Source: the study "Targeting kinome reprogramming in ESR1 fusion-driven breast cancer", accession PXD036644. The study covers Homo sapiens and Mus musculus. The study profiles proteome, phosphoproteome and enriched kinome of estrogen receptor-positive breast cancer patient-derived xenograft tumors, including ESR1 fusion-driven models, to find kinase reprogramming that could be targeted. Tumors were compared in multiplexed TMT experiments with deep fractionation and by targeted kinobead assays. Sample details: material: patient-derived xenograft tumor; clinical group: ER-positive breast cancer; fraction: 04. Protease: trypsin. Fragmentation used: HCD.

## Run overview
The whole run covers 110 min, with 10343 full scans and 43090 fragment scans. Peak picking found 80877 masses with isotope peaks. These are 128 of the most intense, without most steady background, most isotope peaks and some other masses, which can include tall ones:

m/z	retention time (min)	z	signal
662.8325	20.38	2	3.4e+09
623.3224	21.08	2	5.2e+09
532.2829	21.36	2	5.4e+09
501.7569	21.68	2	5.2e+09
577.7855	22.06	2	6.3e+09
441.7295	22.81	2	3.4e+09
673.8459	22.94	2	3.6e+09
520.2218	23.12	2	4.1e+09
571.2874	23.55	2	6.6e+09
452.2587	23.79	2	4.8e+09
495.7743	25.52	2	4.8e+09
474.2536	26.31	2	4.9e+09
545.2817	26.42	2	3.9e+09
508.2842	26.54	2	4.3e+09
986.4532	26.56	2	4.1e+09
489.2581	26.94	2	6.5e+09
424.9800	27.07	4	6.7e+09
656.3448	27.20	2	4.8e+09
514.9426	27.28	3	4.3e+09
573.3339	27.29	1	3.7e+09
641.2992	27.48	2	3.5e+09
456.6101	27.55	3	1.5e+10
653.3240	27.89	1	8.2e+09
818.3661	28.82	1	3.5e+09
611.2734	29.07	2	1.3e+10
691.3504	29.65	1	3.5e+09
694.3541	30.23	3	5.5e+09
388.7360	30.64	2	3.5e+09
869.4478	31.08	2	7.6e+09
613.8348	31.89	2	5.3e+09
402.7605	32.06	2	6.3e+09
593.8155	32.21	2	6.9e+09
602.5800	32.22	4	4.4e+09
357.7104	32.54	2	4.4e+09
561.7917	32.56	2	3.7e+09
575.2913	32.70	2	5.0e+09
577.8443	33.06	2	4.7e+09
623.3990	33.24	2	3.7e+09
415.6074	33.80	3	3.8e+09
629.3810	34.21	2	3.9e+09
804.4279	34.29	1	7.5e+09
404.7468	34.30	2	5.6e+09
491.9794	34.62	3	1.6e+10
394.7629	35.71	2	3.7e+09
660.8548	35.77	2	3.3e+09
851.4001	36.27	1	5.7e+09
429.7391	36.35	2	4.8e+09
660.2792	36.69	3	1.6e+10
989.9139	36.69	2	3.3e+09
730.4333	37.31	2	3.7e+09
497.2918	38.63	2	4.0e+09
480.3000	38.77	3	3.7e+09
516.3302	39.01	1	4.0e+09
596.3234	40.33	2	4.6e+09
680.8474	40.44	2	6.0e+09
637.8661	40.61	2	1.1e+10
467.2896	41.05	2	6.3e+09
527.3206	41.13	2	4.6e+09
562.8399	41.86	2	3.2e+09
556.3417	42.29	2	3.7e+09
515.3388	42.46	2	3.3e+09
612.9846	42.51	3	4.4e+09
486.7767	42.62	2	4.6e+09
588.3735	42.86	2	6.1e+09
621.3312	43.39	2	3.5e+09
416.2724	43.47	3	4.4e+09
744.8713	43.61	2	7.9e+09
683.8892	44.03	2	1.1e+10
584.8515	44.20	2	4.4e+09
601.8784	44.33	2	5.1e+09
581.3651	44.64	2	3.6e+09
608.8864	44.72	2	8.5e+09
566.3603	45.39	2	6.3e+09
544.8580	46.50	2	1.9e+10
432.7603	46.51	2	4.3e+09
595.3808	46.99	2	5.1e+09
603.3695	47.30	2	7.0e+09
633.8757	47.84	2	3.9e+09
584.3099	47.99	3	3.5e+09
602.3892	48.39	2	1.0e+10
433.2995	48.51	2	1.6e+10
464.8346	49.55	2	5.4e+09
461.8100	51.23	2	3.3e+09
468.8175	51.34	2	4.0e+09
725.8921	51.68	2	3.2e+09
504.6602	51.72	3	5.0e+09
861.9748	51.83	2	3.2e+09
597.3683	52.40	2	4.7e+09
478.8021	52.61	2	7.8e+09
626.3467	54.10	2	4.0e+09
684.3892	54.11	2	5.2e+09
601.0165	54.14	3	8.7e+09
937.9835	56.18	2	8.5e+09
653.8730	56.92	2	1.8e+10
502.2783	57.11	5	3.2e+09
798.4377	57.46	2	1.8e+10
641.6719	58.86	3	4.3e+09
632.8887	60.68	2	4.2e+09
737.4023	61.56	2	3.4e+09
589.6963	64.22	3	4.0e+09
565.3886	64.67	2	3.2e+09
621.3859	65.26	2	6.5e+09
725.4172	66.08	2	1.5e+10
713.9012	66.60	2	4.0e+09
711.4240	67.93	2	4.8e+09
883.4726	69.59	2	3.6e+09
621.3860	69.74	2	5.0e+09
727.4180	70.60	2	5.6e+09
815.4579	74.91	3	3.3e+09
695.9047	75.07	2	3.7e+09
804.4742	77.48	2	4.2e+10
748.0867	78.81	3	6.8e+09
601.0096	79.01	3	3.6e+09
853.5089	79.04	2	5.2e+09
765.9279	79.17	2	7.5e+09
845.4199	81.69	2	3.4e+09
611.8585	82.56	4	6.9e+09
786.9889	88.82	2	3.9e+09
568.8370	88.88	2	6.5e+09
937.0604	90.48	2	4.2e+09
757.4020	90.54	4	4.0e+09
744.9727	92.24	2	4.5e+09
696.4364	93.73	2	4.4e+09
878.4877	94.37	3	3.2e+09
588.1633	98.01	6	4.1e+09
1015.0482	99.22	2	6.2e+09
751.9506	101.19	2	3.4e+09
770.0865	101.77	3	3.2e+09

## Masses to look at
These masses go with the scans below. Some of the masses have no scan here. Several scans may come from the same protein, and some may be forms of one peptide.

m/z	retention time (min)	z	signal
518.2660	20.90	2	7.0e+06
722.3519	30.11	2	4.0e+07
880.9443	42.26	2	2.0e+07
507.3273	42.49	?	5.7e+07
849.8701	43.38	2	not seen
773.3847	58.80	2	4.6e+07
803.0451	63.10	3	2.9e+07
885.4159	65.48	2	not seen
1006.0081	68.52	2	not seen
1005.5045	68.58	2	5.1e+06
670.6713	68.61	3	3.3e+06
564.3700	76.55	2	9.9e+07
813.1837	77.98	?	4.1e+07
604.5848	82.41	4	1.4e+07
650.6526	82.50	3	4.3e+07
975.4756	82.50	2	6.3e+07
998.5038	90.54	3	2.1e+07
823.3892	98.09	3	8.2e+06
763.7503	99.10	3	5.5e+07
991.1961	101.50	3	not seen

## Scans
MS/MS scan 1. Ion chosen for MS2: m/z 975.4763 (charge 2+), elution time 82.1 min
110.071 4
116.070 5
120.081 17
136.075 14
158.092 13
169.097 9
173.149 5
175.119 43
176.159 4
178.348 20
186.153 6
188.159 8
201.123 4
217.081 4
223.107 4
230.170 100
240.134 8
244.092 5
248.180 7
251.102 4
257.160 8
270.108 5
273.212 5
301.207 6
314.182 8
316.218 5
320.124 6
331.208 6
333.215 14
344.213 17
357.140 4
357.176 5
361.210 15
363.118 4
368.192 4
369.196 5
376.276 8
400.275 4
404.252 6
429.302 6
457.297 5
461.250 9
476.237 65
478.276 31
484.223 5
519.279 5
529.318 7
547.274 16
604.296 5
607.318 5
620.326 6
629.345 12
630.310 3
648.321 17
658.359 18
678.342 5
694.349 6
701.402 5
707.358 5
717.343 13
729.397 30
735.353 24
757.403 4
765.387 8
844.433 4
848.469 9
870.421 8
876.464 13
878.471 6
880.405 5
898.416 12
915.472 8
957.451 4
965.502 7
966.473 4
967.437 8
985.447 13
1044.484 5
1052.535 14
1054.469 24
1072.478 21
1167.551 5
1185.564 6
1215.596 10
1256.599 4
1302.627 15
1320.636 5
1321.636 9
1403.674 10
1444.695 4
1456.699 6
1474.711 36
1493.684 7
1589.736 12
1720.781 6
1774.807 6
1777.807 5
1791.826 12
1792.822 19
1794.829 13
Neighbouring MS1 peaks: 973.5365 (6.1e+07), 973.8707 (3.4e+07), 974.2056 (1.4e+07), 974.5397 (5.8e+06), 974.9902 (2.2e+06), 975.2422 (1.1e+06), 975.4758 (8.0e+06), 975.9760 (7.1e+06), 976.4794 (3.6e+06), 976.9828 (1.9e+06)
Leading candidate: [TMT6plex]-MDATSYSSIASEFGVR
Match probability: 0.99
Lower-ranked matches: none close
Peak annotations: 120.081 is immonium F | 136.075 is immonium Y | 158.092 is y1-NH3+ | 175.119 is y1+ | 201.123 is int SI | 217.081 is int SE | 223.107 is int SY-CO | 230.170 is cleaved tag | 251.102 is int SY | 257.160 is y2-NH3+ | 314.182 is y3-NH3+ | 331.208 is y3+ | 333.215 is a1+ | 361.210 is b1+ | 461.250 is y4-NH3+ | 476.237 is b2+ | 478.276 is y4+ | 519.279 is a3+ | 547.274 is b3+ | 607.318 is y5+ | 620.326 is a4+ | 630.310 is b4-H2O+ | 648.321 is b4+ | 694.349 is y6+ | 707.358 is a5+ | 717.343 is b5-H2O+ | 735.353 is b5+ | 765.387 is y7+ | 870.421 is a6+ | 878.471 is y8+ | 880.405 is b6-H2O+ | 898.416 is b6+ | 957.451 is a7+ | 965.502 is y9+ | 966.473 is parent-H2O++ | 967.437 is b7-H2O+ | 985.447 is b7+ | 1044.484 is a8+ | 1052.535 is y10+ | 1054.469 is b8-H2O+ | 1072.478 is b8+ | 1167.551 is b9-H2O+ | 1185.564 is b9+ | 1215.596 is y11+ | 1256.599 is b10+ | 1302.627 is y12+ | 1403.674 is y13+ | 1456.699 is y14-H2O+ | 1474.711 is y14+ | 1589.736 is y15+

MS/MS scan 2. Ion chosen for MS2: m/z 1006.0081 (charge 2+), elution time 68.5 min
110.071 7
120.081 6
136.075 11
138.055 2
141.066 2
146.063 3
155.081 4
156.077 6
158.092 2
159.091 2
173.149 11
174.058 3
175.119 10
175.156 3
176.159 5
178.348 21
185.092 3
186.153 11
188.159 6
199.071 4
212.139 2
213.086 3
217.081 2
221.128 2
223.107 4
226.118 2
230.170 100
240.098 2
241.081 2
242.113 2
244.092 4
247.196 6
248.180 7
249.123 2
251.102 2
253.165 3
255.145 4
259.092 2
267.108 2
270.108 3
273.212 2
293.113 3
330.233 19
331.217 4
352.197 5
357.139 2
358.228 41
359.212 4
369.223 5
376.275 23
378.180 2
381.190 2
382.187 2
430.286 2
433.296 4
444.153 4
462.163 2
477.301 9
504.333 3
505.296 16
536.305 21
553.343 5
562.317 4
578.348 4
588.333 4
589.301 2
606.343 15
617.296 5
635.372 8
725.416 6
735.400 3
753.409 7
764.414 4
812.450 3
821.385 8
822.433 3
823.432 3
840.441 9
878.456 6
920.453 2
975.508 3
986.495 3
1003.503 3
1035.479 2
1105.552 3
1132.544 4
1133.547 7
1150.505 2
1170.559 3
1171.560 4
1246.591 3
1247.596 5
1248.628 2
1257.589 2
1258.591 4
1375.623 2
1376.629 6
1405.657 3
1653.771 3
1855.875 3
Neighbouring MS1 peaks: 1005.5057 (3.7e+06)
Leading candidate: [TMT6plex]-QFTFSYENEVC[Carbamidomethyl]K[TMT6plex] via the M+1 peak
Match probability: 0.99
Lower-ranked matches: none close
Peak annotations: 120.081 is immonium F | 136.075 is immonium Y | 230.170 is cleaved tag | 330.233 is a1+ | 358.228 is b1+ | 376.275 is y1+ | 477.301 is a2+ | 505.296 is b2+ | 536.305 is y2+ | 578.348 is a3+ | 588.333 is b3-H2O+ | 606.343 is b3+ | 635.372 is y3+ | 725.416 is a4+ | 735.400 is b4-H2O+ | 753.409 is b4+ | 764.414 is y4+ | 812.450 is a5+ | 822.433 is b5-H2O+ | 823.432 is b5-H2O+ isotope | 840.441 is b5+ | 878.456 is y5+ | 975.508 is a6+ | 1003.503 is b6+ | 1132.544 is b7+ | 1133.547 is b7+ isotope | 1170.559 is y7+ | 1171.560 is y7+ isotope | 1246.591 is b8+ | 1247.596 is b8+ isotope | 1257.589 is y8+ | 1258.591 is y8+ isotope | 1375.623 is b9+ | 1376.629 is b9+ isotope

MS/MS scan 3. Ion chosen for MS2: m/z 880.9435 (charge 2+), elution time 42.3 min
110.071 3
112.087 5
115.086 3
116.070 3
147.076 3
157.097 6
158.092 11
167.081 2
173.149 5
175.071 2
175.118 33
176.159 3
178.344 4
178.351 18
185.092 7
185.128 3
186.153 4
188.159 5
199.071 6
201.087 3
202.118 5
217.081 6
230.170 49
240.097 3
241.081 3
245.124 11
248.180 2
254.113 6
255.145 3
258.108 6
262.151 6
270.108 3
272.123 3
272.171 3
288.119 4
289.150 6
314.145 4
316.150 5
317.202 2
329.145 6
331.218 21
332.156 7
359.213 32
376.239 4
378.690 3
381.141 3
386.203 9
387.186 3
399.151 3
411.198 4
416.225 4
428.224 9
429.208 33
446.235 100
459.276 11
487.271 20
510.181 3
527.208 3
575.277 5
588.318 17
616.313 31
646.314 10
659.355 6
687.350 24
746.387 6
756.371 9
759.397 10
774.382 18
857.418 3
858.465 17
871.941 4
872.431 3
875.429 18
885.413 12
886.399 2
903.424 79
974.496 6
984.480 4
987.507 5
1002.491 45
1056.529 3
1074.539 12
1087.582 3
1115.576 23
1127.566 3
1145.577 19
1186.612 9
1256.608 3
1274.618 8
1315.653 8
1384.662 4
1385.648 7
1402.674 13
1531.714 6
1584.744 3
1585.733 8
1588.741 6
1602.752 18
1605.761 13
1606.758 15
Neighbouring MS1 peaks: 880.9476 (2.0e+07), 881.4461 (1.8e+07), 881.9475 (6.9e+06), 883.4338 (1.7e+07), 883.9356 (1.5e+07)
Leading candidate: [TMT6plex]-EQEASEVLAEPSSR
Match probability: 0.99
Lower-ranked matches: none close
Peak annotations: 112.087 is immonium R-NH3 | 147.076 is int SS-CO | 157.097 is int PS-CO | 158.092 is y1-NH3+ | 167.081 is int PS-H2O | 175.071 is int SS | 175.118 is y1+ | 185.092 is int PS | 185.128 is int LA | 199.071 is int SE-H2O | 201.087 is int EA | 217.081 is int SE | 230.170 is cleaved tag | 240.097 is int QE-H2O | 245.124 is y2-NH3+ | 254.113 is int PSS-H2O | 258.108 is int QE | 262.151 is y2+ | 270.108 is int EAS-H2O | 272.123 is int PSS | 288.119 is int EAS | 316.150 is int SEV | 329.145 is int QEA | 331.218 is a1+ | 332.156 is y3-NH3+ | 359.213 is b1+ | 387.186 is int ASEV | 428.224 is y4-H2O+ | 429.208 is y4-NH3+ | 446.235 is y4+ | 459.276 is a2+ | 487.271 is b2+ | 575.277 is y5+ | 588.318 is a3+ | 616.313 is b3+ | 646.314 is y6+ | 659.355 is a4+ | 687.350 is b4+ | 746.387 is a5+ | 756.371 is b5-H2O+ | 759.397 is y7+ | 774.382 is b5+ | 858.465 is y8+ | 871.941 is parent-H2O++ | 872.431 is parent-NH3++ | 875.429 is a6+ | 885.413 is b6-H2O+ | 886.399 is b6-NH3+ | 903.424 is b6+ | 974.496 is a7+ | 984.480 is b7-H2O+ | 987.507 is y9+ | 1002.491 is b7+ | 1056.529 is y10-H2O+ | 1074.539 is y10+ | 1087.582 is a8+ | 1115.576 is b8+ | 1127.566 is y11-H2O+ | 1145.577 is y11+ | 1186.612 is b9+ | 1256.608 is y12-H2O+ | 1274.618 is y12+ | 1315.653 is b10+ | 1384.662 is y13-H2O+ | 1385.648 is y13-NH3+ | 1402.674 is y13+

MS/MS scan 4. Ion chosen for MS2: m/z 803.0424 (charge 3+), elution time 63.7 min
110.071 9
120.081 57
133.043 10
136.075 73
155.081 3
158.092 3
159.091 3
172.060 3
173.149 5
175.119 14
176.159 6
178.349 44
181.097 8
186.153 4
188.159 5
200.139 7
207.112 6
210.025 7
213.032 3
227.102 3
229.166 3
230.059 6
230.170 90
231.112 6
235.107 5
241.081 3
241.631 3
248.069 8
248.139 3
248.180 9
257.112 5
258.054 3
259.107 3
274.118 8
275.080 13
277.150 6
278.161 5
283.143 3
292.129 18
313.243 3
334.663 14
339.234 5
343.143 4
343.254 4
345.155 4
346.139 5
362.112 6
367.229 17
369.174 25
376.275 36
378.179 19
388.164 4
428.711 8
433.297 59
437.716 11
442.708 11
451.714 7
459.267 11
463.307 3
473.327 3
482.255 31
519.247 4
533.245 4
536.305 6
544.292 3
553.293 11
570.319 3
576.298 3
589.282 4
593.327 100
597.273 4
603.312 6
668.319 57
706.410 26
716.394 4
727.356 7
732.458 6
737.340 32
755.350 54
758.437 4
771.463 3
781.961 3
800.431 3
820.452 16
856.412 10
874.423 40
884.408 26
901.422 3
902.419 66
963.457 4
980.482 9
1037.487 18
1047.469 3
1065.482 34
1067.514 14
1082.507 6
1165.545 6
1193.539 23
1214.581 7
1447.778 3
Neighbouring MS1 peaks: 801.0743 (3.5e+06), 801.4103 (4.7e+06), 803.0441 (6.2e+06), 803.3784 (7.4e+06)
Leading candidate: [TMT6plex]-HDADSFYQFSC[Carbamidomethyl]NIC[Carbamidomethyl]GK[TMT6plex]
Match probability: 0.99
Lower-ranked matches: none close
Peak annotations: 110.071 is immonium H | 120.081 is immonium F | 133.043 is immonium C(cam) | 136.075 is immonium Y | 207.112 is int SF-CO | 230.059 is int SC[Carbamidomethyl]-H2O | 230.170 is cleaved tag | 235.107 is int SF | 241.631 is b2++ | 248.069 is int SC[Carbamidomethyl] | 275.080 is int C[Carbamidomethyl]N | 277.150 is b3++ | 292.129 is int YQ | 334.663 is b4++ | 339.234 is a1+ | 362.112 is int SC[Carbamidomethyl]N | 367.229 is b1+ | 369.174 is b5-H2O++ | 376.275 is y1+ | 378.179 is b5++ | 388.164 is int C[Carbamidomethyl]NI | 433.297 is y2+ | 442.708 is b6-H2O++ | 451.714 is b6++ | 482.255 is b2+ | 533.245 is b7++ | 553.293 is b3+ | 576.298 is y3-NH3+ | 593.327 is y3+ | 597.273 is b8++ | 668.319 is b4+ | 706.410 is y4+ | 727.356 is a5+ | 737.340 is b5-H2O+ | 755.350 is b5+ | 820.452 is y5+ | 874.423 is a6+ | 884.408 is b6-H2O+ | 902.419 is b6+ | 980.482 is y6+ | 1037.487 is a7+ | 1047.469 is b7-H2O+ | 1065.482 is b7+ | 1067.514 is y7+ | 1165.545 is a8+ | 1193.539 is b8+ | 1214.581 is y8+

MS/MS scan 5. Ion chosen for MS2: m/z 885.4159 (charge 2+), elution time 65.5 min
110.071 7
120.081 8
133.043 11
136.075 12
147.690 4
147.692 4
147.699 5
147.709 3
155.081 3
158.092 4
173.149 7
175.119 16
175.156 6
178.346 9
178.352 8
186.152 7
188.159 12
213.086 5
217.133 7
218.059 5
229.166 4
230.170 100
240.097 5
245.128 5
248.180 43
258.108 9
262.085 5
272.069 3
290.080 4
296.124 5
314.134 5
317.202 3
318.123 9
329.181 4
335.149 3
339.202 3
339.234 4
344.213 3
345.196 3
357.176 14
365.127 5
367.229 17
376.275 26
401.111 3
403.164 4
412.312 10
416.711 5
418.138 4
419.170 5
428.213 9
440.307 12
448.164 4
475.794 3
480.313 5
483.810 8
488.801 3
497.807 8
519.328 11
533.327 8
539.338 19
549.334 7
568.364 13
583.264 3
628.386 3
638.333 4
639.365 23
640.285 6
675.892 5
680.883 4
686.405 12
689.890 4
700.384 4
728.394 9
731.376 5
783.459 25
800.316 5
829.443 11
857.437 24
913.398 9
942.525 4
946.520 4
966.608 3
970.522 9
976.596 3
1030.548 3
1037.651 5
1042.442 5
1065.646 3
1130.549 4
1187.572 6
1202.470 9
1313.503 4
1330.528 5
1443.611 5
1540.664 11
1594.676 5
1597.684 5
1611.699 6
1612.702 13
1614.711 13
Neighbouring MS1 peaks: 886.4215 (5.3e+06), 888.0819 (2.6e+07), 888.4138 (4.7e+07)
Leading candidate: [TMT6plex]-PLQC[Carbamidomethyl]EIC[Carbamidomethyl]GFTC[Carbamidomethyl]R
Match probability: 0.99
Lower-ranked matches: none close
Peak annotations: 120.081 is immonium F | 133.043 is immonium C(cam) | 158.092 is y1-NH3+ | 175.119 is y1+ | 230.170 is cleaved tag | 318.123 is y2-NH3+ | 335.149 is y2+ | 365.127 is int C[Carbamidomethyl]GF | 403.164 is int C[Carbamidomethyl]EI | 412.312 is a2+ | 418.138 is int QC[Carbamidomethyl]E | 419.170 is y3-NH3+ | 440.307 is b2+ | 568.364 is b3+ | 583.264 is y4+ | 640.285 is y5+ | 728.394 is b4+ | 800.316 is y6+ | 829.443 is a5+ | 857.437 is b5+ | 913.398 is y7+ | 942.525 is a6+ | 970.522 is b6+ | 1042.442 is y8+ | 1130.549 is b7+ | 1187.572 is b8+ | 1202.470 is y9+ | 1313.503 is y10-NH3+ | 1330.528 is y10+ | 1443.611 is y11+

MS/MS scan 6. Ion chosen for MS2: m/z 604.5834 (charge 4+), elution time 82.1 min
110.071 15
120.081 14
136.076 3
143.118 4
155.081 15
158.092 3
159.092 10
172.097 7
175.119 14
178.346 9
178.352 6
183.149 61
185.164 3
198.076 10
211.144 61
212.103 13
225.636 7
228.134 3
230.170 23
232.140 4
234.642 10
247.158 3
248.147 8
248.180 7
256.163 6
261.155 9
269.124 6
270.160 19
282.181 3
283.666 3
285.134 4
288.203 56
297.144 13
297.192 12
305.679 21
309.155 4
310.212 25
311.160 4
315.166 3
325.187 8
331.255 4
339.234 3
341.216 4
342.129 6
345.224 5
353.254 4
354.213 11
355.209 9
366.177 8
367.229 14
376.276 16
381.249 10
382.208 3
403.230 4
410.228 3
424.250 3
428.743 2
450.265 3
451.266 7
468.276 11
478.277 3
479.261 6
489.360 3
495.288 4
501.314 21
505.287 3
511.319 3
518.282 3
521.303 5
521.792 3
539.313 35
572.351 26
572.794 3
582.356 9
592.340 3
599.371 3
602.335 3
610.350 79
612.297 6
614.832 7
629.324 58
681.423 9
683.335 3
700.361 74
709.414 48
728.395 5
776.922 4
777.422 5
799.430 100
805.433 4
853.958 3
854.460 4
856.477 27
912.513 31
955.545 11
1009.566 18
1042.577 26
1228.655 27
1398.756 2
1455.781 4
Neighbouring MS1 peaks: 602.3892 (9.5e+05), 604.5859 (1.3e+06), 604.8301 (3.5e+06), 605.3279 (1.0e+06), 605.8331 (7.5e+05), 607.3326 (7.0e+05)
Leading candidate: [TMT6plex]-HTAAVPGPGGIWSVFHAGVIGR
Match probability: 0.99
Lower-ranked matches: none close
Peak annotations: 110.071 is immonium H | 120.081 is immonium F | 158.092 is y1-NH3+ | 159.092 is immonium W | 175.119 is y1+ | 212.103 is int GPG | 225.636 is b2-H2O++ | 228.134 is int GGI | 230.170 is cleaved tag | 232.140 is y2+ | 234.642 is b2++ | 261.155 is b3-H2O++ | 269.124 is int GPGG | 270.160 is b3++ | 305.679 is b4++ | 309.155 is int PGPG | 325.187 is int AVPG | 339.234 is a1+ | 341.216 is int AGVI | 345.224 is y3+ | 355.209 is b5++ | 366.177 is int PGPGG | 367.229 is b1+ | 410.228 is y11+++ | 428.743 is y8++ | 450.265 is b2-H2O+ | 468.276 is b2+ | 478.277 is y9++ | 479.261 is int PGPGGI | 501.314 is y5+ | 511.319 is a3+ | 518.282 is y15+++ | 521.303 is b3-H2O+ | 521.792 is y10++ | 539.313 is b3+ | 572.351 is y6+ | 582.356 is a4+ | 592.340 is b4-H2O+ | 610.350 is b4+ | 614.832 is y11++ | 681.423 is a5+ | 709.414 is b5+ | 728.395 is y14++ | 776.922 is y15++ | 777.422 is y15++ isotope | 805.433 is y16++ | 853.958 is b15++ | 854.460 is b15++ isotope | 856.477 is y8+ | 955.545 is y9+ | 1042.577 is y10+ | 1228.655 is y11+ | 1398.756 is y13+ | 1455.781 is y14+

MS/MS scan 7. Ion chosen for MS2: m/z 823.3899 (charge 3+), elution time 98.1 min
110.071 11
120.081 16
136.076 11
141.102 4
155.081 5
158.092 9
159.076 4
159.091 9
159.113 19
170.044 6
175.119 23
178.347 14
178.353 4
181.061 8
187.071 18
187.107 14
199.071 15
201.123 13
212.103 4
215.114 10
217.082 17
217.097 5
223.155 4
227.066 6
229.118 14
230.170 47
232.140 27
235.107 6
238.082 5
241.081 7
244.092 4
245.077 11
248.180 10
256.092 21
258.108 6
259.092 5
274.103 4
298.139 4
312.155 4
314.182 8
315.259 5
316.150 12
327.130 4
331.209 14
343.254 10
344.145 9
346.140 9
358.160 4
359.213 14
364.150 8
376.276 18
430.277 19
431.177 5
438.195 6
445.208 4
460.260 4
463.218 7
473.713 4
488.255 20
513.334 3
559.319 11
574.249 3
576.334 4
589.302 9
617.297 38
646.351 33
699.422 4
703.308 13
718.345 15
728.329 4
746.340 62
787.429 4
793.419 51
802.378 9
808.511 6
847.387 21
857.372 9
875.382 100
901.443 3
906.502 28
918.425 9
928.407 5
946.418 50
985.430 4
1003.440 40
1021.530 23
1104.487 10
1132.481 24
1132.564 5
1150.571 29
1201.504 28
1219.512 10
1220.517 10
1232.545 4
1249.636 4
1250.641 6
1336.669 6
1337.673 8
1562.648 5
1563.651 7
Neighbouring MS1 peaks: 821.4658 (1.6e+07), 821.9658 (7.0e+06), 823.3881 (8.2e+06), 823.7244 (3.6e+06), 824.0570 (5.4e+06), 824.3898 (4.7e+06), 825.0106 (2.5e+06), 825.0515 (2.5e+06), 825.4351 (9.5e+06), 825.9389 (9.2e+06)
Leading candidate: [TMT6plex]-EEEEEAGESVEDIFSEVVGR
Match probability: 0.99
Lower-ranked matches: none close
Peak annotations: 120.081 is immonium F | 158.092 is y1-NH3+ | 159.076 is int GE-CO | 159.113 is int SV-CO | 175.119 is y1+ | 187.071 is int GE | 187.107 is int SV | 199.071 is int ES-H2O | 201.123 is int VE-CO | 215.114 is y2-NH3+ | 217.082 is int ES | 217.097 is int FS-H2O | 227.066 is int ED-H2O | 229.118 is int VE | 230.170 is cleaved tag | 232.140 is y2+ | 235.107 is int FS | 241.081 is int EE-H2O | 245.077 is int ED | 256.092 is int GES-H2O | 258.108 is int EAG | 259.092 is int EE | 274.103 is int GES | 298.139 is int ESV-H2O | 314.182 is y3-NH3+ | 316.150 is int ESV | 331.209 is y3+ | 344.145 is int VED | 346.140 is int FSE-H2O | 358.160 is int EDI | 359.213 is b1+ | 364.150 is int FSE | 430.277 is y4+ | 431.177 is int SVED | 460.260 is a2+ | 463.218 is int DIFS | 488.255 is b2+ | 559.319 is y5+ | 589.302 is a3+ | 617.297 is b3+ | 646.351 is y6+ | 718.345 is a4+ | 728.329 is b4-H2O+ | 746.340 is b4+ | 793.419 is y7+ | 847.387 is a5+ | 857.372 is b5-H2O+ | 875.382 is b5+ | 906.502 is y8+ | 918.425 is a6+ | 928.407 is b6-H2O+ | 946.418 is b6+ | 985.430 is b7-H2O+ | 1003.440 is b7+ | 1021.530 is y9+ | 1104.487 is a8+ | 1132.481 is b8+ | 1132.564 is y10-H2O+ | 1150.571 is y10+ | 1201.504 is b9-H2O+ | 1219.512 is b9+ | 1220.517 is b9+ isotope | 1249.636 is y11+ | 1250.641 is y11+ isotope | 1336.669 is y12+ | 1337.673 is y12+ isotope | 1562.648 is b12+ | 1563.651 is b12+ isotope

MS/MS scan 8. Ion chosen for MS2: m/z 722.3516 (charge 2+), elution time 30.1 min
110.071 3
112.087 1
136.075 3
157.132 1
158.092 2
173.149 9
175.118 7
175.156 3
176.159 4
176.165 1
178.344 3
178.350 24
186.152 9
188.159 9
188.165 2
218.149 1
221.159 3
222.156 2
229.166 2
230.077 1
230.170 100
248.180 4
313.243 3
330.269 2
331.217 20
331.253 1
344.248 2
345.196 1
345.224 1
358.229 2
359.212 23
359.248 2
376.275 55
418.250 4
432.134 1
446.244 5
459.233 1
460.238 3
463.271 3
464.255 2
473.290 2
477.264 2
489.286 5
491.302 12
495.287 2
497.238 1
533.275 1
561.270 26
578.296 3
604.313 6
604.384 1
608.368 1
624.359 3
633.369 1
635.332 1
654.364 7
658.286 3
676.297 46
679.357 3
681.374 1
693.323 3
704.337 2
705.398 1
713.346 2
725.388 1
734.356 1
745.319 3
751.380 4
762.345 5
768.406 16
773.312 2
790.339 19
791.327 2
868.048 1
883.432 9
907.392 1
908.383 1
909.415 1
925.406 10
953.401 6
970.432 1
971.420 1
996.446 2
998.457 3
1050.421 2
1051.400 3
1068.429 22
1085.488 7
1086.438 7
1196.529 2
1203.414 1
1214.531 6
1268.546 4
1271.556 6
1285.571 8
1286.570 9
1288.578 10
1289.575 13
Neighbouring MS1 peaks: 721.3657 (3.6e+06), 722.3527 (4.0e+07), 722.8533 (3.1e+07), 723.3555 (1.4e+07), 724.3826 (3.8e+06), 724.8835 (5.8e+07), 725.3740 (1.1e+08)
Leading candidate: [TMT6plex]-ESDDNYDK[TMT6plex]
Match probability: 0.99
Lower-ranked matches: none close
Peak annotations: 136.075 is immonium Y | 230.077 is int DN | 230.170 is cleaved tag | 331.217 is a1+ | 359.212 is b1+ | 359.248 is y1-NH3+ | 376.275 is y1+ | 418.250 is a2+ | 432.134 is int SDDN | 446.244 is b2+ | 473.290 is y2-H2O+ | 491.302 is y2+ | 533.275 is a3+ | 561.270 is b3+ | 654.364 is y3+ | 658.286 is b4-H2O+ | 676.297 is b4+ | 713.346 is parent-H2O++ | 751.380 is y4-NH3+ | 762.345 is a5+ | 768.406 is y4+ | 773.312 is b5-NH3+ | 790.339 is b5+ | 883.432 is y5+ | 925.406 is a6+ | 953.401 is b6+ | 998.457 is y6+ | 1050.421 is b7-H2O+ | 1051.400 is b7-NH3+ | 1068.429 is b7+ | 1085.488 is y7+

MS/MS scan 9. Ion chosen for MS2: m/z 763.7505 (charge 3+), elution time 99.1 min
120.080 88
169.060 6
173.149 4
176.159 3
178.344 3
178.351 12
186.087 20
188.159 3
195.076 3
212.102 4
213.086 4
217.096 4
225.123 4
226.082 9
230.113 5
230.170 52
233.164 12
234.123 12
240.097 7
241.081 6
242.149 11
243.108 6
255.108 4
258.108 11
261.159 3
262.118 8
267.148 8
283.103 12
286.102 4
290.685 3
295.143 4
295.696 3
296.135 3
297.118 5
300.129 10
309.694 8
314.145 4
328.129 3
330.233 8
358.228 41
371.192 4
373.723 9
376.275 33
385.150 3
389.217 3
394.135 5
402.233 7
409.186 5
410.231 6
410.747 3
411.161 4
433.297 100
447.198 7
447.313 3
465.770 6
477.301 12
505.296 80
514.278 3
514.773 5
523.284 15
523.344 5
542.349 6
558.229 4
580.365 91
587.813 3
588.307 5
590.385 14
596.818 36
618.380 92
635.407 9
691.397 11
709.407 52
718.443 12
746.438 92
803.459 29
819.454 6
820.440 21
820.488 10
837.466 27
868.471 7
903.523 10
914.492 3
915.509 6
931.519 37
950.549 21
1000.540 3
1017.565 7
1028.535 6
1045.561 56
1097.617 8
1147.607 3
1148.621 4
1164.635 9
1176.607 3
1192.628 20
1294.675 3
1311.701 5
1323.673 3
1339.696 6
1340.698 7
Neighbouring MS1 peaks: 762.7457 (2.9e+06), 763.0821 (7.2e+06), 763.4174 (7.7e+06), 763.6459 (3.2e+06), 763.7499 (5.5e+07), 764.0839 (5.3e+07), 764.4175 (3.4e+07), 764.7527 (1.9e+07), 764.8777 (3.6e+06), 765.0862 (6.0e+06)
Leading candidate: [TMT6plex]-QFLQGQNFFLQEFGK[TMT6plex]
Match probability: 0.99
Lower-ranked matches: none close
Peak annotations: 120.080 is immonium F | 186.087 is int QG | 230.113 is int QE-CO | 230.170 is cleaved tag | 233.164 is int FL-CO | 234.123 is int NF-CO | 240.097 is int QE-H2O | 242.149 is int LQ | 243.108 is int QN | 258.108 is int QE | 261.159 is int FL | 262.118 is int NF | 267.148 is int FF-CO | 290.685 is y3++ | 295.143 is int FF | 300.129 is int GQN | 314.145 is int QGQ | 330.233 is a1+ | 358.228 is b1+ | 371.192 is int LQE | 376.275 is y1+ | 389.217 is int FLQ | 409.186 is int NFF | 410.231 is y5-H2O++ | 433.297 is y2+ | 447.198 is int GQNF | 477.301 is a2+ | 505.296 is b2+ | 580.365 is y3+ | 590.385 is a3+ | 618.380 is b3+ | 691.397 is y4-H2O+ | 709.407 is y4+ | 718.443 is a4+ | 746.438 is b4+ | 803.459 is b5+ | 819.454 is y5-H2O+ | 820.440 is y5-NH3+ | 837.466 is y5+ | 903.523 is a6+ | 914.492 is b6-NH3+ | 931.519 is b6+ | 950.549 is y6+ | 1017.565 is a7+ | 1028.535 is b7-NH3+ | 1045.561 is b7+ | 1097.617 is y7+ | 1164.635 is a8+ | 1192.628 is b8+ | 1311.701 is a9+ | 1339.696 is b9+ | 1340.698 is b9+ isotope

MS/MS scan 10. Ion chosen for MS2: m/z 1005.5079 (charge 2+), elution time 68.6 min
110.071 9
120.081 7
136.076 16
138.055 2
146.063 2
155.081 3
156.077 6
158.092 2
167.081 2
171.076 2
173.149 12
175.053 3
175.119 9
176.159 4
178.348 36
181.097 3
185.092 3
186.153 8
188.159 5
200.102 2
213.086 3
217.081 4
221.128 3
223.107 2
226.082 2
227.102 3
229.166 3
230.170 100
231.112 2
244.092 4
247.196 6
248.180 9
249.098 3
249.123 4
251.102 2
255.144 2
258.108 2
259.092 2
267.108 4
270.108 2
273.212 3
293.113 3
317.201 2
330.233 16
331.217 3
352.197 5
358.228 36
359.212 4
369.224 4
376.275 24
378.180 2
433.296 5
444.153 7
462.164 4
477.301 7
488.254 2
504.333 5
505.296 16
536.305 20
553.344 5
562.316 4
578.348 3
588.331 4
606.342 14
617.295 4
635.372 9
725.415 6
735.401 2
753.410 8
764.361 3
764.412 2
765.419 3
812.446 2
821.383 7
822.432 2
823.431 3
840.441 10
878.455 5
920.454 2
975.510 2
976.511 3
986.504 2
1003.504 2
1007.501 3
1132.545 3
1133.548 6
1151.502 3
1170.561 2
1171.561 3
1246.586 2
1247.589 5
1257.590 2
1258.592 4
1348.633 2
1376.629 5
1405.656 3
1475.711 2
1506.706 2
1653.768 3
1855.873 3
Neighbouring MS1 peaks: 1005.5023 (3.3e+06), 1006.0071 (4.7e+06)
Leading candidate: [TMT6plex]-QFTFSYENEVC[Carbamidomethyl]K[TMT6plex]
Match probability: 0.99
Lower-ranked matches: none close
Peak annotations: 120.081 is immonium F | 136.076 is immonium Y | 230.170 is cleaved tag | 330.233 is a1+ | 358.228 is b1+ | 376.275 is y1+ | 477.301 is a2+ | 505.296 is b2+ | 536.305 is y2+ | 578.348 is a3+ | 588.331 is b3-H2O+ | 606.342 is b3+ | 635.372 is y3+ | 725.415 is a4+ | 735.401 is b4-H2O+ | 753.410 is b4+ | 764.412 is y4+ | 812.446 is a5+ | 822.432 is b5-H2O+ | 823.431 is b5-H2O+ isotope | 840.441 is b5+ | 878.455 is y5+ | 975.510 is a6+ | 1003.504 is b6+ | 1007.501 is y6+ | 1132.545 is b7+ | 1170.561 is y7+ | 1171.561 is y7+ isotope | 1246.586 is b8+ | 1257.590 is y8+

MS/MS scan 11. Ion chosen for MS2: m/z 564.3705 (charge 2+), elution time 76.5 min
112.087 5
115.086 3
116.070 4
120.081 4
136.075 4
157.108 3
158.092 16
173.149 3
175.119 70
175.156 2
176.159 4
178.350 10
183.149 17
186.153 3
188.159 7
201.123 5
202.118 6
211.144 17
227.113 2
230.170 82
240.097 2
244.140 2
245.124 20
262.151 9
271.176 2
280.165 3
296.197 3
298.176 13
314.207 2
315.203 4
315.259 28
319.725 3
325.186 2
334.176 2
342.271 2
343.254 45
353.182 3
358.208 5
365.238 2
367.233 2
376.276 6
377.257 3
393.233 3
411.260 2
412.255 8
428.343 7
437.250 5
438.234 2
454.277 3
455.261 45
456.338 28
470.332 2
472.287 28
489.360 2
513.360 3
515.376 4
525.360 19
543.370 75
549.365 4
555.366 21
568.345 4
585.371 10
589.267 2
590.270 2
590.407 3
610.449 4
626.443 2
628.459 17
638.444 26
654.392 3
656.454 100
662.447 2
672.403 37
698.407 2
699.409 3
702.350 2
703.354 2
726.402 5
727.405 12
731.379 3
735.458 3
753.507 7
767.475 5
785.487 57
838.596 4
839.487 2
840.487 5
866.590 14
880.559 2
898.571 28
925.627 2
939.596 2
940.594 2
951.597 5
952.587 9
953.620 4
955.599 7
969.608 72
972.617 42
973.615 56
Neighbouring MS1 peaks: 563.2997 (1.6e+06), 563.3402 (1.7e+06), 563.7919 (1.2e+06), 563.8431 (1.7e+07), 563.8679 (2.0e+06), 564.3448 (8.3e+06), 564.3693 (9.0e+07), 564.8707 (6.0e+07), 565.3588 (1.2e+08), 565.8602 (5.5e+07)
Leading candidate: [TMT6plex]-LISLPLSR
Match probability: 0.99
Lower-ranked matches: none close
Peak annotations: 112.087 is immonium R-NH3 | 157.108 is y1-H2O+ | 158.092 is y1-NH3+ | 175.119 is y1+ | 183.149 is int LP-CO | 201.123 is int IS | 211.144 is int LP | 230.170 is cleaved tag | 244.140 is y2-H2O+ | 245.124 is y2-NH3+ | 262.151 is y2+ | 280.165 is int SLP-H2O | 296.197 is int ISL-H2O | 298.176 is int SLP | 314.207 is int ISL | 315.259 is a1+ | 343.254 is b1+ | 358.208 is y3-NH3+ | 411.260 is int ISLP | 428.343 is a2+ | 454.277 is y4-H2O+ | 455.261 is y4-NH3+ | 456.338 is b2+ | 472.287 is y4+ | 515.376 is a3+ | 525.360 is b3-H2O+ | 543.370 is b3+ | 555.366 is parent-H2O++ | 568.345 is y5-NH3+ | 585.371 is y5+ | 628.459 is a4+ | 638.444 is b4-H2O+ | 654.392 is y6-H2O+ | 656.454 is b4+ | 672.403 is y6+ | 753.507 is b5+ | 767.475 is y7-H2O+ | 785.487 is y7+ | 838.596 is a6+ | 866.590 is b6+ | 925.627 is a7+ | 953.620 is b7+

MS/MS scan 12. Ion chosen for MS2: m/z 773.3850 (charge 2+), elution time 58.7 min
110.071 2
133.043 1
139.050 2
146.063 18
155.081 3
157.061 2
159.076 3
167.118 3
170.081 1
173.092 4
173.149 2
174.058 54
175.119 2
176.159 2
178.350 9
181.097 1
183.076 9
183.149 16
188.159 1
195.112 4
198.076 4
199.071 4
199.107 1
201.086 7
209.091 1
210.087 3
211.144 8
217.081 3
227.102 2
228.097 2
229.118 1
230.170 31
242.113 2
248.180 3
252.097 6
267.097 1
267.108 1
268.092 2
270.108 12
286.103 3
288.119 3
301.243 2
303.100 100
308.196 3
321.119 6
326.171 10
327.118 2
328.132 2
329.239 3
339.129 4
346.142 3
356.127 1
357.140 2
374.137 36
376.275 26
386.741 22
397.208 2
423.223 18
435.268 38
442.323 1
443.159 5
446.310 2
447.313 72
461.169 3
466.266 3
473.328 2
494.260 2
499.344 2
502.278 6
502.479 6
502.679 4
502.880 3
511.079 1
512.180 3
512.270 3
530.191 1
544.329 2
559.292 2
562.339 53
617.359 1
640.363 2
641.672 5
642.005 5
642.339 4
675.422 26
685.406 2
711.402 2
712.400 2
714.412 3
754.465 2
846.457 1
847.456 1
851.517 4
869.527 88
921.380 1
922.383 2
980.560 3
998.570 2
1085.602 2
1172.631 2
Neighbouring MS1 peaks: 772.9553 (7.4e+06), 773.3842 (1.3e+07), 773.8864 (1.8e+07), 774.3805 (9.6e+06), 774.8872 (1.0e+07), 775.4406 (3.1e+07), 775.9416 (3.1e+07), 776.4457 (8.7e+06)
Leading candidate: [Acetyl]-MEASSEPPLDAK[TMT6plex]
Match probability: 0.99
Lower-ranked matches: none close
Peak annotations: 146.063 is a1+ | 159.076 is int AS | 167.118 is int PP-CO | 173.092 is int EA-CO | 174.058 is b1+ | 183.076 is int EA-H2O | 183.149 is int PL-CO | 195.112 is int PP | 199.071 is int SE-H2O | 199.107 is int EP-CO | 201.086 is int EA | 209.091 is int EP-H2O | 211.144 is int PL | 217.081 is int SE | 227.102 is int EP | 229.118 is int LD | 230.170 is cleaved tag | 270.108 is int EAS-H2O | 288.119 is int EAS | 303.100 is b2+ | 308.196 is int PPL | 326.171 is int PLD | 346.142 is a3+ | 356.127 is b3-H2O+ | 374.137 is b3+ | 376.275 is y1+ | 397.208 is int PLDA | 423.223 is int PPLD | 435.268 is y6++ | 443.159 is b4-H2O+ | 447.313 is y2+ | 461.169 is b4+ | 494.260 is int PPLDA | 530.191 is b5-H2O+ | 544.329 is y3-H2O+ | 562.339 is y3+ | 675.422 is y4+ | 754.465 is y5-H2O+ | 851.517 is y6-H2O+ | 869.527 is y6+ | 980.560 is y7-H2O+ | 998.570 is y7+ | 1085.602 is y8+ | 1172.631 is y9+

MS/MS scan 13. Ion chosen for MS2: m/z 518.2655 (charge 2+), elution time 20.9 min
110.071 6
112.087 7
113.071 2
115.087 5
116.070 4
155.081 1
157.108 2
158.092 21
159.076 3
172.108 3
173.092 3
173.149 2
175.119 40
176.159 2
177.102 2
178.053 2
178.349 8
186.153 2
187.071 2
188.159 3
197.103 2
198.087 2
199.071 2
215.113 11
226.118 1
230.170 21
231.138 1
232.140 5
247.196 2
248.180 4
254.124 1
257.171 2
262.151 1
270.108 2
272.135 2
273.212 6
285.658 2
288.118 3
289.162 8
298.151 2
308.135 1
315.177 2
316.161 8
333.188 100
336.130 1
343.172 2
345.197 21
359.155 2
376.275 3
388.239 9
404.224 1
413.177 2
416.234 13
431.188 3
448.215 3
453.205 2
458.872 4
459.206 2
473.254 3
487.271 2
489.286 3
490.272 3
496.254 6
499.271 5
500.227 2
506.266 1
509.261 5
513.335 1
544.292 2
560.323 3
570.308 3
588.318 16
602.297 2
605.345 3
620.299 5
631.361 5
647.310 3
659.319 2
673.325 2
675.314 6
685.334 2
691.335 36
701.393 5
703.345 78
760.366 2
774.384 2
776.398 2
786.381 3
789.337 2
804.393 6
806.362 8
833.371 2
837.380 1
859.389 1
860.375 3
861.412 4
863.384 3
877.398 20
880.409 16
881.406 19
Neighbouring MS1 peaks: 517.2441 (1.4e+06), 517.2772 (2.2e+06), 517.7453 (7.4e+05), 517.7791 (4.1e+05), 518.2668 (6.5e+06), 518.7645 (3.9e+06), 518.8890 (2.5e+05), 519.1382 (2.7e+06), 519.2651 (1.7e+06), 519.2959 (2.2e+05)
Leading candidate: [TMT6plex]-DATADTGR
Match probability: 0.99
Lower-ranked matches: none close
Peak annotations: 112.087 is immonium R-NH3 | 155.081 is int AT-H2O | 157.108 is y1-H2O+ | 158.092 is y1-NH3+ | 159.076 is int TG | 173.092 is int AT | 175.119 is y1+ | 187.071 is int AD | 215.113 is y2-NH3+ | 230.170 is cleaved tag | 232.140 is y2+ | 270.108 is int TAD-H2O | 288.118 is int TAD | 315.177 is y3-H2O+ | 316.161 is y3-NH3+ | 333.188 is y3+ | 345.197 is b1+ | 359.155 is int ATAD | 388.239 is a2+ | 416.234 is b2+ | 431.188 is y4-NH3+ | 448.215 is y4+ | 489.286 is a3+ | 499.271 is b3-H2O+ | 509.261 is parent-H2O++ | 560.323 is a4+ | 570.308 is b4-H2O+ | 588.318 is b4+ | 620.299 is y6+ | 673.325 is y7-H2O+ | 685.334 is b5-H2O+ | 691.335 is y7+ | 703.345 is b5+ | 776.398 is a6+ | 786.381 is b6-H2O+ | 804.393 is b6+ | 861.412 is b7+

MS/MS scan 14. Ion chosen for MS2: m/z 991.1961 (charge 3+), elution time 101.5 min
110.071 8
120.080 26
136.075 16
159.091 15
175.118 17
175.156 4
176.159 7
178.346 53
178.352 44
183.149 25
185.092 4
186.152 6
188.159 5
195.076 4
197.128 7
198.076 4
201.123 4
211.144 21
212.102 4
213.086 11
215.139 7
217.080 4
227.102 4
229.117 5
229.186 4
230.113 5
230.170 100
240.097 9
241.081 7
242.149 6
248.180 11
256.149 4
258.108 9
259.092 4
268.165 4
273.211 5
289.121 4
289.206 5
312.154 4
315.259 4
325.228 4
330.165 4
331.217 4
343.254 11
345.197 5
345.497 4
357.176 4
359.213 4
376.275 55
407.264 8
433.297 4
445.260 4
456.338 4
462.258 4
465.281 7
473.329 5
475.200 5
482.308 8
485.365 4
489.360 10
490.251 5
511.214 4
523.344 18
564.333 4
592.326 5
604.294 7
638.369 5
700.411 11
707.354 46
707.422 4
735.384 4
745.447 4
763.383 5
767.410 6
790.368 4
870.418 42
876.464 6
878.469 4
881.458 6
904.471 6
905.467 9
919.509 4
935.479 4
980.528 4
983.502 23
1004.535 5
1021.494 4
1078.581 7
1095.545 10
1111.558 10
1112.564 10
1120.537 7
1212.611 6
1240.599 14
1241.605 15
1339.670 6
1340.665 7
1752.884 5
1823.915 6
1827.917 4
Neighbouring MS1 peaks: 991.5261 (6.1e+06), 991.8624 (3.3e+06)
Leading candidate: [TMT6plex]-TNFDYLQEVPILTLDVNEDFK[TMT6plex]
Match probability: 0.99
Lower-ranked matches: none close
Peak annotations: 120.080 is immonium F | 136.075 is immonium Y | 230.170 is cleaved tag | 312.154 is int TLD-H2O | 330.165 is int TLD | 331.217 is b1+ | 357.176 is int QEV | 376.275 is y1+ | 445.260 is b2+ | 523.344 is y2+ | 564.333 is a3+ | 592.326 is b3+ | 638.369 is y3+ | 707.354 is b4+ | 767.410 is y4+ | 870.418 is b5+ | 881.458 is y5+ | 980.528 is y6+ | 983.502 is b6+ | 1095.545 is y7+ | 1111.558 is b7+ | 1112.564 is b7+ isotope | 1212.611 is a8+ | 1240.599 is b8+ | 1241.605 is b8+ isotope | 1339.670 is b9+ | 1340.665 is b9+ isotope

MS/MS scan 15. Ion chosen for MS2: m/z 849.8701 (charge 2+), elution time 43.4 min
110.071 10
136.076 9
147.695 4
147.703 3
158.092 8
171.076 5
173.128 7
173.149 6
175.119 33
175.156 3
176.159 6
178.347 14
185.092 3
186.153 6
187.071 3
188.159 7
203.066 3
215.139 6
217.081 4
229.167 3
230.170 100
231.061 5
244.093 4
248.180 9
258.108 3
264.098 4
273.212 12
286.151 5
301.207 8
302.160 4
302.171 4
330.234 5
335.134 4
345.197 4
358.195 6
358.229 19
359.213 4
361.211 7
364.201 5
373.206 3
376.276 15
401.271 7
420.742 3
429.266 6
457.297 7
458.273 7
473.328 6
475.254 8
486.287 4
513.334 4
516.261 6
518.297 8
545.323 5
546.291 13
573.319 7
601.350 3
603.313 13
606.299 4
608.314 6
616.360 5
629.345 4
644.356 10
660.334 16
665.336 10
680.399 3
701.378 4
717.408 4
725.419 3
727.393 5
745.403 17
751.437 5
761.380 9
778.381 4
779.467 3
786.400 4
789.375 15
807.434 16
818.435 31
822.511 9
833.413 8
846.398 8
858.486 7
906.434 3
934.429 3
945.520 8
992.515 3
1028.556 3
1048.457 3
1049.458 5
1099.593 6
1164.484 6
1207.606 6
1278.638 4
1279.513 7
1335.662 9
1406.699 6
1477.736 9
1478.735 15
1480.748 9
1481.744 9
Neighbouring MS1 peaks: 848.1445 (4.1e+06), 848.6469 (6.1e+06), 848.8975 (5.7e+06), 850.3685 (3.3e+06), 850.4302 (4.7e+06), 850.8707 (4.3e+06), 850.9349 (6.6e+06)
Leading candidate: [TMT6plex]-MGGAGGEGSDDDTSLT
Match probability: 0.90
Lower-ranked matches: none close
Peak annotations: 215.139 is y2-H2O+ | 230.170 is cleaved tag | 302.171 is y3-H2O+ | 361.211 is b1+ | 475.254 is b3+ | 518.297 is a4+ | 546.291 is b4+ | 603.313 is b5+ | 660.334 is b6+ | 761.380 is a7+ | 789.375 is b7+ | 846.398 is b8+ | 1048.457 is b10+

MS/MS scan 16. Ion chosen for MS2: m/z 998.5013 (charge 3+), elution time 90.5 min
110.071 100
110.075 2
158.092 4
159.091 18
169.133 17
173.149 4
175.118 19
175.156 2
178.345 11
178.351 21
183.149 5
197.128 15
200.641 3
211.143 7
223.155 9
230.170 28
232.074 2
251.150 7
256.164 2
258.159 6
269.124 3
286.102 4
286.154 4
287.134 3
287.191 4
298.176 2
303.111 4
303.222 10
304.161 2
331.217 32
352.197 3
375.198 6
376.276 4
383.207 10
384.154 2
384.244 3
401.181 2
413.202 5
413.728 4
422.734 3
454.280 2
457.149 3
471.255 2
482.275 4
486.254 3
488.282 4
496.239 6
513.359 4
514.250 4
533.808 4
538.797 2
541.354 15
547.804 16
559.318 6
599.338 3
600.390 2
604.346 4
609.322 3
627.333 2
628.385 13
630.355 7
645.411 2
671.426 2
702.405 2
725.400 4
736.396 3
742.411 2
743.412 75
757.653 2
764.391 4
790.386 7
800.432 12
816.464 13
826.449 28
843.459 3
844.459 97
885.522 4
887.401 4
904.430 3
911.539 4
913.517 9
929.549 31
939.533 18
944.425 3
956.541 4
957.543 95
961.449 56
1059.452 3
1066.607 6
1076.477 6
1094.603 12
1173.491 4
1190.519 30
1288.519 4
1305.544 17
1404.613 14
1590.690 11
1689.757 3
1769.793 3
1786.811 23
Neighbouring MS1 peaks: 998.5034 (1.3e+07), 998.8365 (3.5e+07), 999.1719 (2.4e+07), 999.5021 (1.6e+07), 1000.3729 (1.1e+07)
Leading candidate: [TMT6plex]-TPLSDTLHLPVWVDNDGNC[Carbamidomethyl]AALAER
Match probability: 0.99
Lower-ranked matches: none close
Peak annotations: 110.071 is immonium H | 158.092 is y1-NH3+ | 159.091 is immonium W | 169.133 is int PV-CO | 175.118 is y1+ | 183.149 is int PL-CO | 197.128 is int PV | 211.143 is int PL | 223.155 is int LH-CO | 230.170 is cleaved tag | 232.074 is int C[Carbamidomethyl]A | 251.150 is int LH | 256.164 is int AAL | 258.159 is int VW-CO | 286.154 is int VW | 287.134 is y2-NH3+ | 298.176 is int PLS | 303.111 is int C[Carbamidomethyl]AA | 303.222 is a1+ | 304.161 is y2+ | 331.217 is b1+ | 352.197 is int TLH | 375.198 is y3+ | 383.207 is int PVW | 401.181 is int WVD | 413.202 is int PLSD | 471.255 is y4-NH3+ | 482.275 is int PVWV | 488.282 is y4+ | 513.359 is a3+ | 514.250 is int PLSDT | 538.797 is b8-H2O++ | 541.354 is b3+ | 547.804 is b8++ | 559.318 is y5+ | 600.390 is a4+ | 604.346 is b9++ | 627.333 is int PLSDTL | 628.385 is b4+ | 630.355 is y6+ | 702.405 is b11++ | 725.400 is b5-H2O+ | 743.412 is b5+ | 790.386 is y7+ | 816.464 is a6+ | 826.449 is b6-H2O+ | 844.459 is b6+ | 887.401 is y8-NH3+ | 904.430 is y8+ | 929.549 is a7+ | 939.533 is b7-H2O+ | 944.425 is y9-NH3+ | 957.543 is b7+ | 961.449 is y9+ | 1059.452 is y10-NH3+ | 1066.607 is a8+ | 1076.477 is y10+ | 1094.603 is b8+ | 1173.491 is y11-NH3+ | 1190.519 is y11+ | 1288.519 is y12-NH3+ | 1305.544 is y12+ | 1404.613 is y13+ | 1590.690 is y14+ | 1689.757 is y15+ | 1769.793 is y16-NH3+ | 1786.811 is y16+

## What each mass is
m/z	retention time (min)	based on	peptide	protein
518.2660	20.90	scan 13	[TMT6plex]-DATADTGR	MAN2C1
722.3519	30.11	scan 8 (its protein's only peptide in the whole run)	[TMT6plex]-ESDDNYDK[TMT6plex]	SEPSECS (rests on one peptide)
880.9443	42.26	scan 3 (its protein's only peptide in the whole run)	[TMT6plex]-EQEASEVLAEPSSR	PHLDB3 (rests on one peptide)
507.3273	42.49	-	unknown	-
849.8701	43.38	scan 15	[TMT6plex]-MGGAGGEGSDDDTSLT	STARD10
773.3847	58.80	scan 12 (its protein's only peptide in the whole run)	[Acetyl]-MEASSEPPLDAK[TMT6plex]	COMMD6 (rests on one peptide)
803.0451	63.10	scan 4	[TMT6plex]-HDADSFYQFSC[Carbamidomethyl]NIC[Carbamidomethyl]GK[TMT6plex]	ZFP91
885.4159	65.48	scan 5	[TMT6plex]-PLQC[Carbamidomethyl]EIC[Carbamidomethyl]GFTC[Carbamidomethyl]R	ZFP91 (or a close relative)
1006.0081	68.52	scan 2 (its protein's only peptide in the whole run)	[TMT6plex]-QFTFSYENEVC[Carbamidomethyl]K[TMT6plex] via the M+1 peak	PLEKHS1 (rests on one peptide)
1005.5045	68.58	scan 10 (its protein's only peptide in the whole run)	[TMT6plex]-QFTFSYENEVC[Carbamidomethyl]K[TMT6plex]	PLEKHS1 (rests on one peptide)
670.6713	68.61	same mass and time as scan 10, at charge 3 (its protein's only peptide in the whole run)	[TMT6plex]-QFTFSYENEVC[Carbamidomethyl]K[TMT6plex]	PLEKHS1 (rests on one peptide)
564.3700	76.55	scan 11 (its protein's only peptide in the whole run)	[TMT6plex]-LISLPLSR	CHRAC1 (rests on one peptide)
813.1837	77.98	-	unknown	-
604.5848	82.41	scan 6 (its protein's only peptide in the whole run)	[TMT6plex]-HTAAVPGPGGIWSVFHAGVIGR	INTS5 (rests on one peptide)
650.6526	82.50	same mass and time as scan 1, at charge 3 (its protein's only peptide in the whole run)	[TMT6plex]-MDATSYSSIASEFGVR	TMX3 (rests on one peptide)
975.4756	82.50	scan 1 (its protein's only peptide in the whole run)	[TMT6plex]-MDATSYSSIASEFGVR	TMX3 (rests on one peptide)
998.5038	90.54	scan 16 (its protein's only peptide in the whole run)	[TMT6plex]-TPLSDTLHLPVWVDNDGNC[Carbamidomethyl]AALAER	GNE (rests on one peptide)
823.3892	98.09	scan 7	[TMT6plex]-EEEEEAGESVEDIFSEVVGR	DDX54
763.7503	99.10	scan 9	[TMT6plex]-QFLQGQNFFLQEFGK[TMT6plex]	MAN2C1
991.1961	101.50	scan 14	[TMT6plex]-TNFDYLQEVPILTLDVNEDFK[TMT6plex]	DCK

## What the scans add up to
- Scans 4 and 5: 2 peptides of E3 ubiquitin-protein ligase ZFP91 (ZFP91, Q96JP5, Homo sapiens). These scans cover residues 399-410 and 422-437 of its 570 residues. 1 of the peptides could also come from a close relative.
- Scans 9 and 13: 2 peptides of Alpha-mannosidase 2C1 (MAN2C1, Q9NTJ4, Homo sapiens). These scans cover residues 349-363 and 894-901 of its 1040 residues.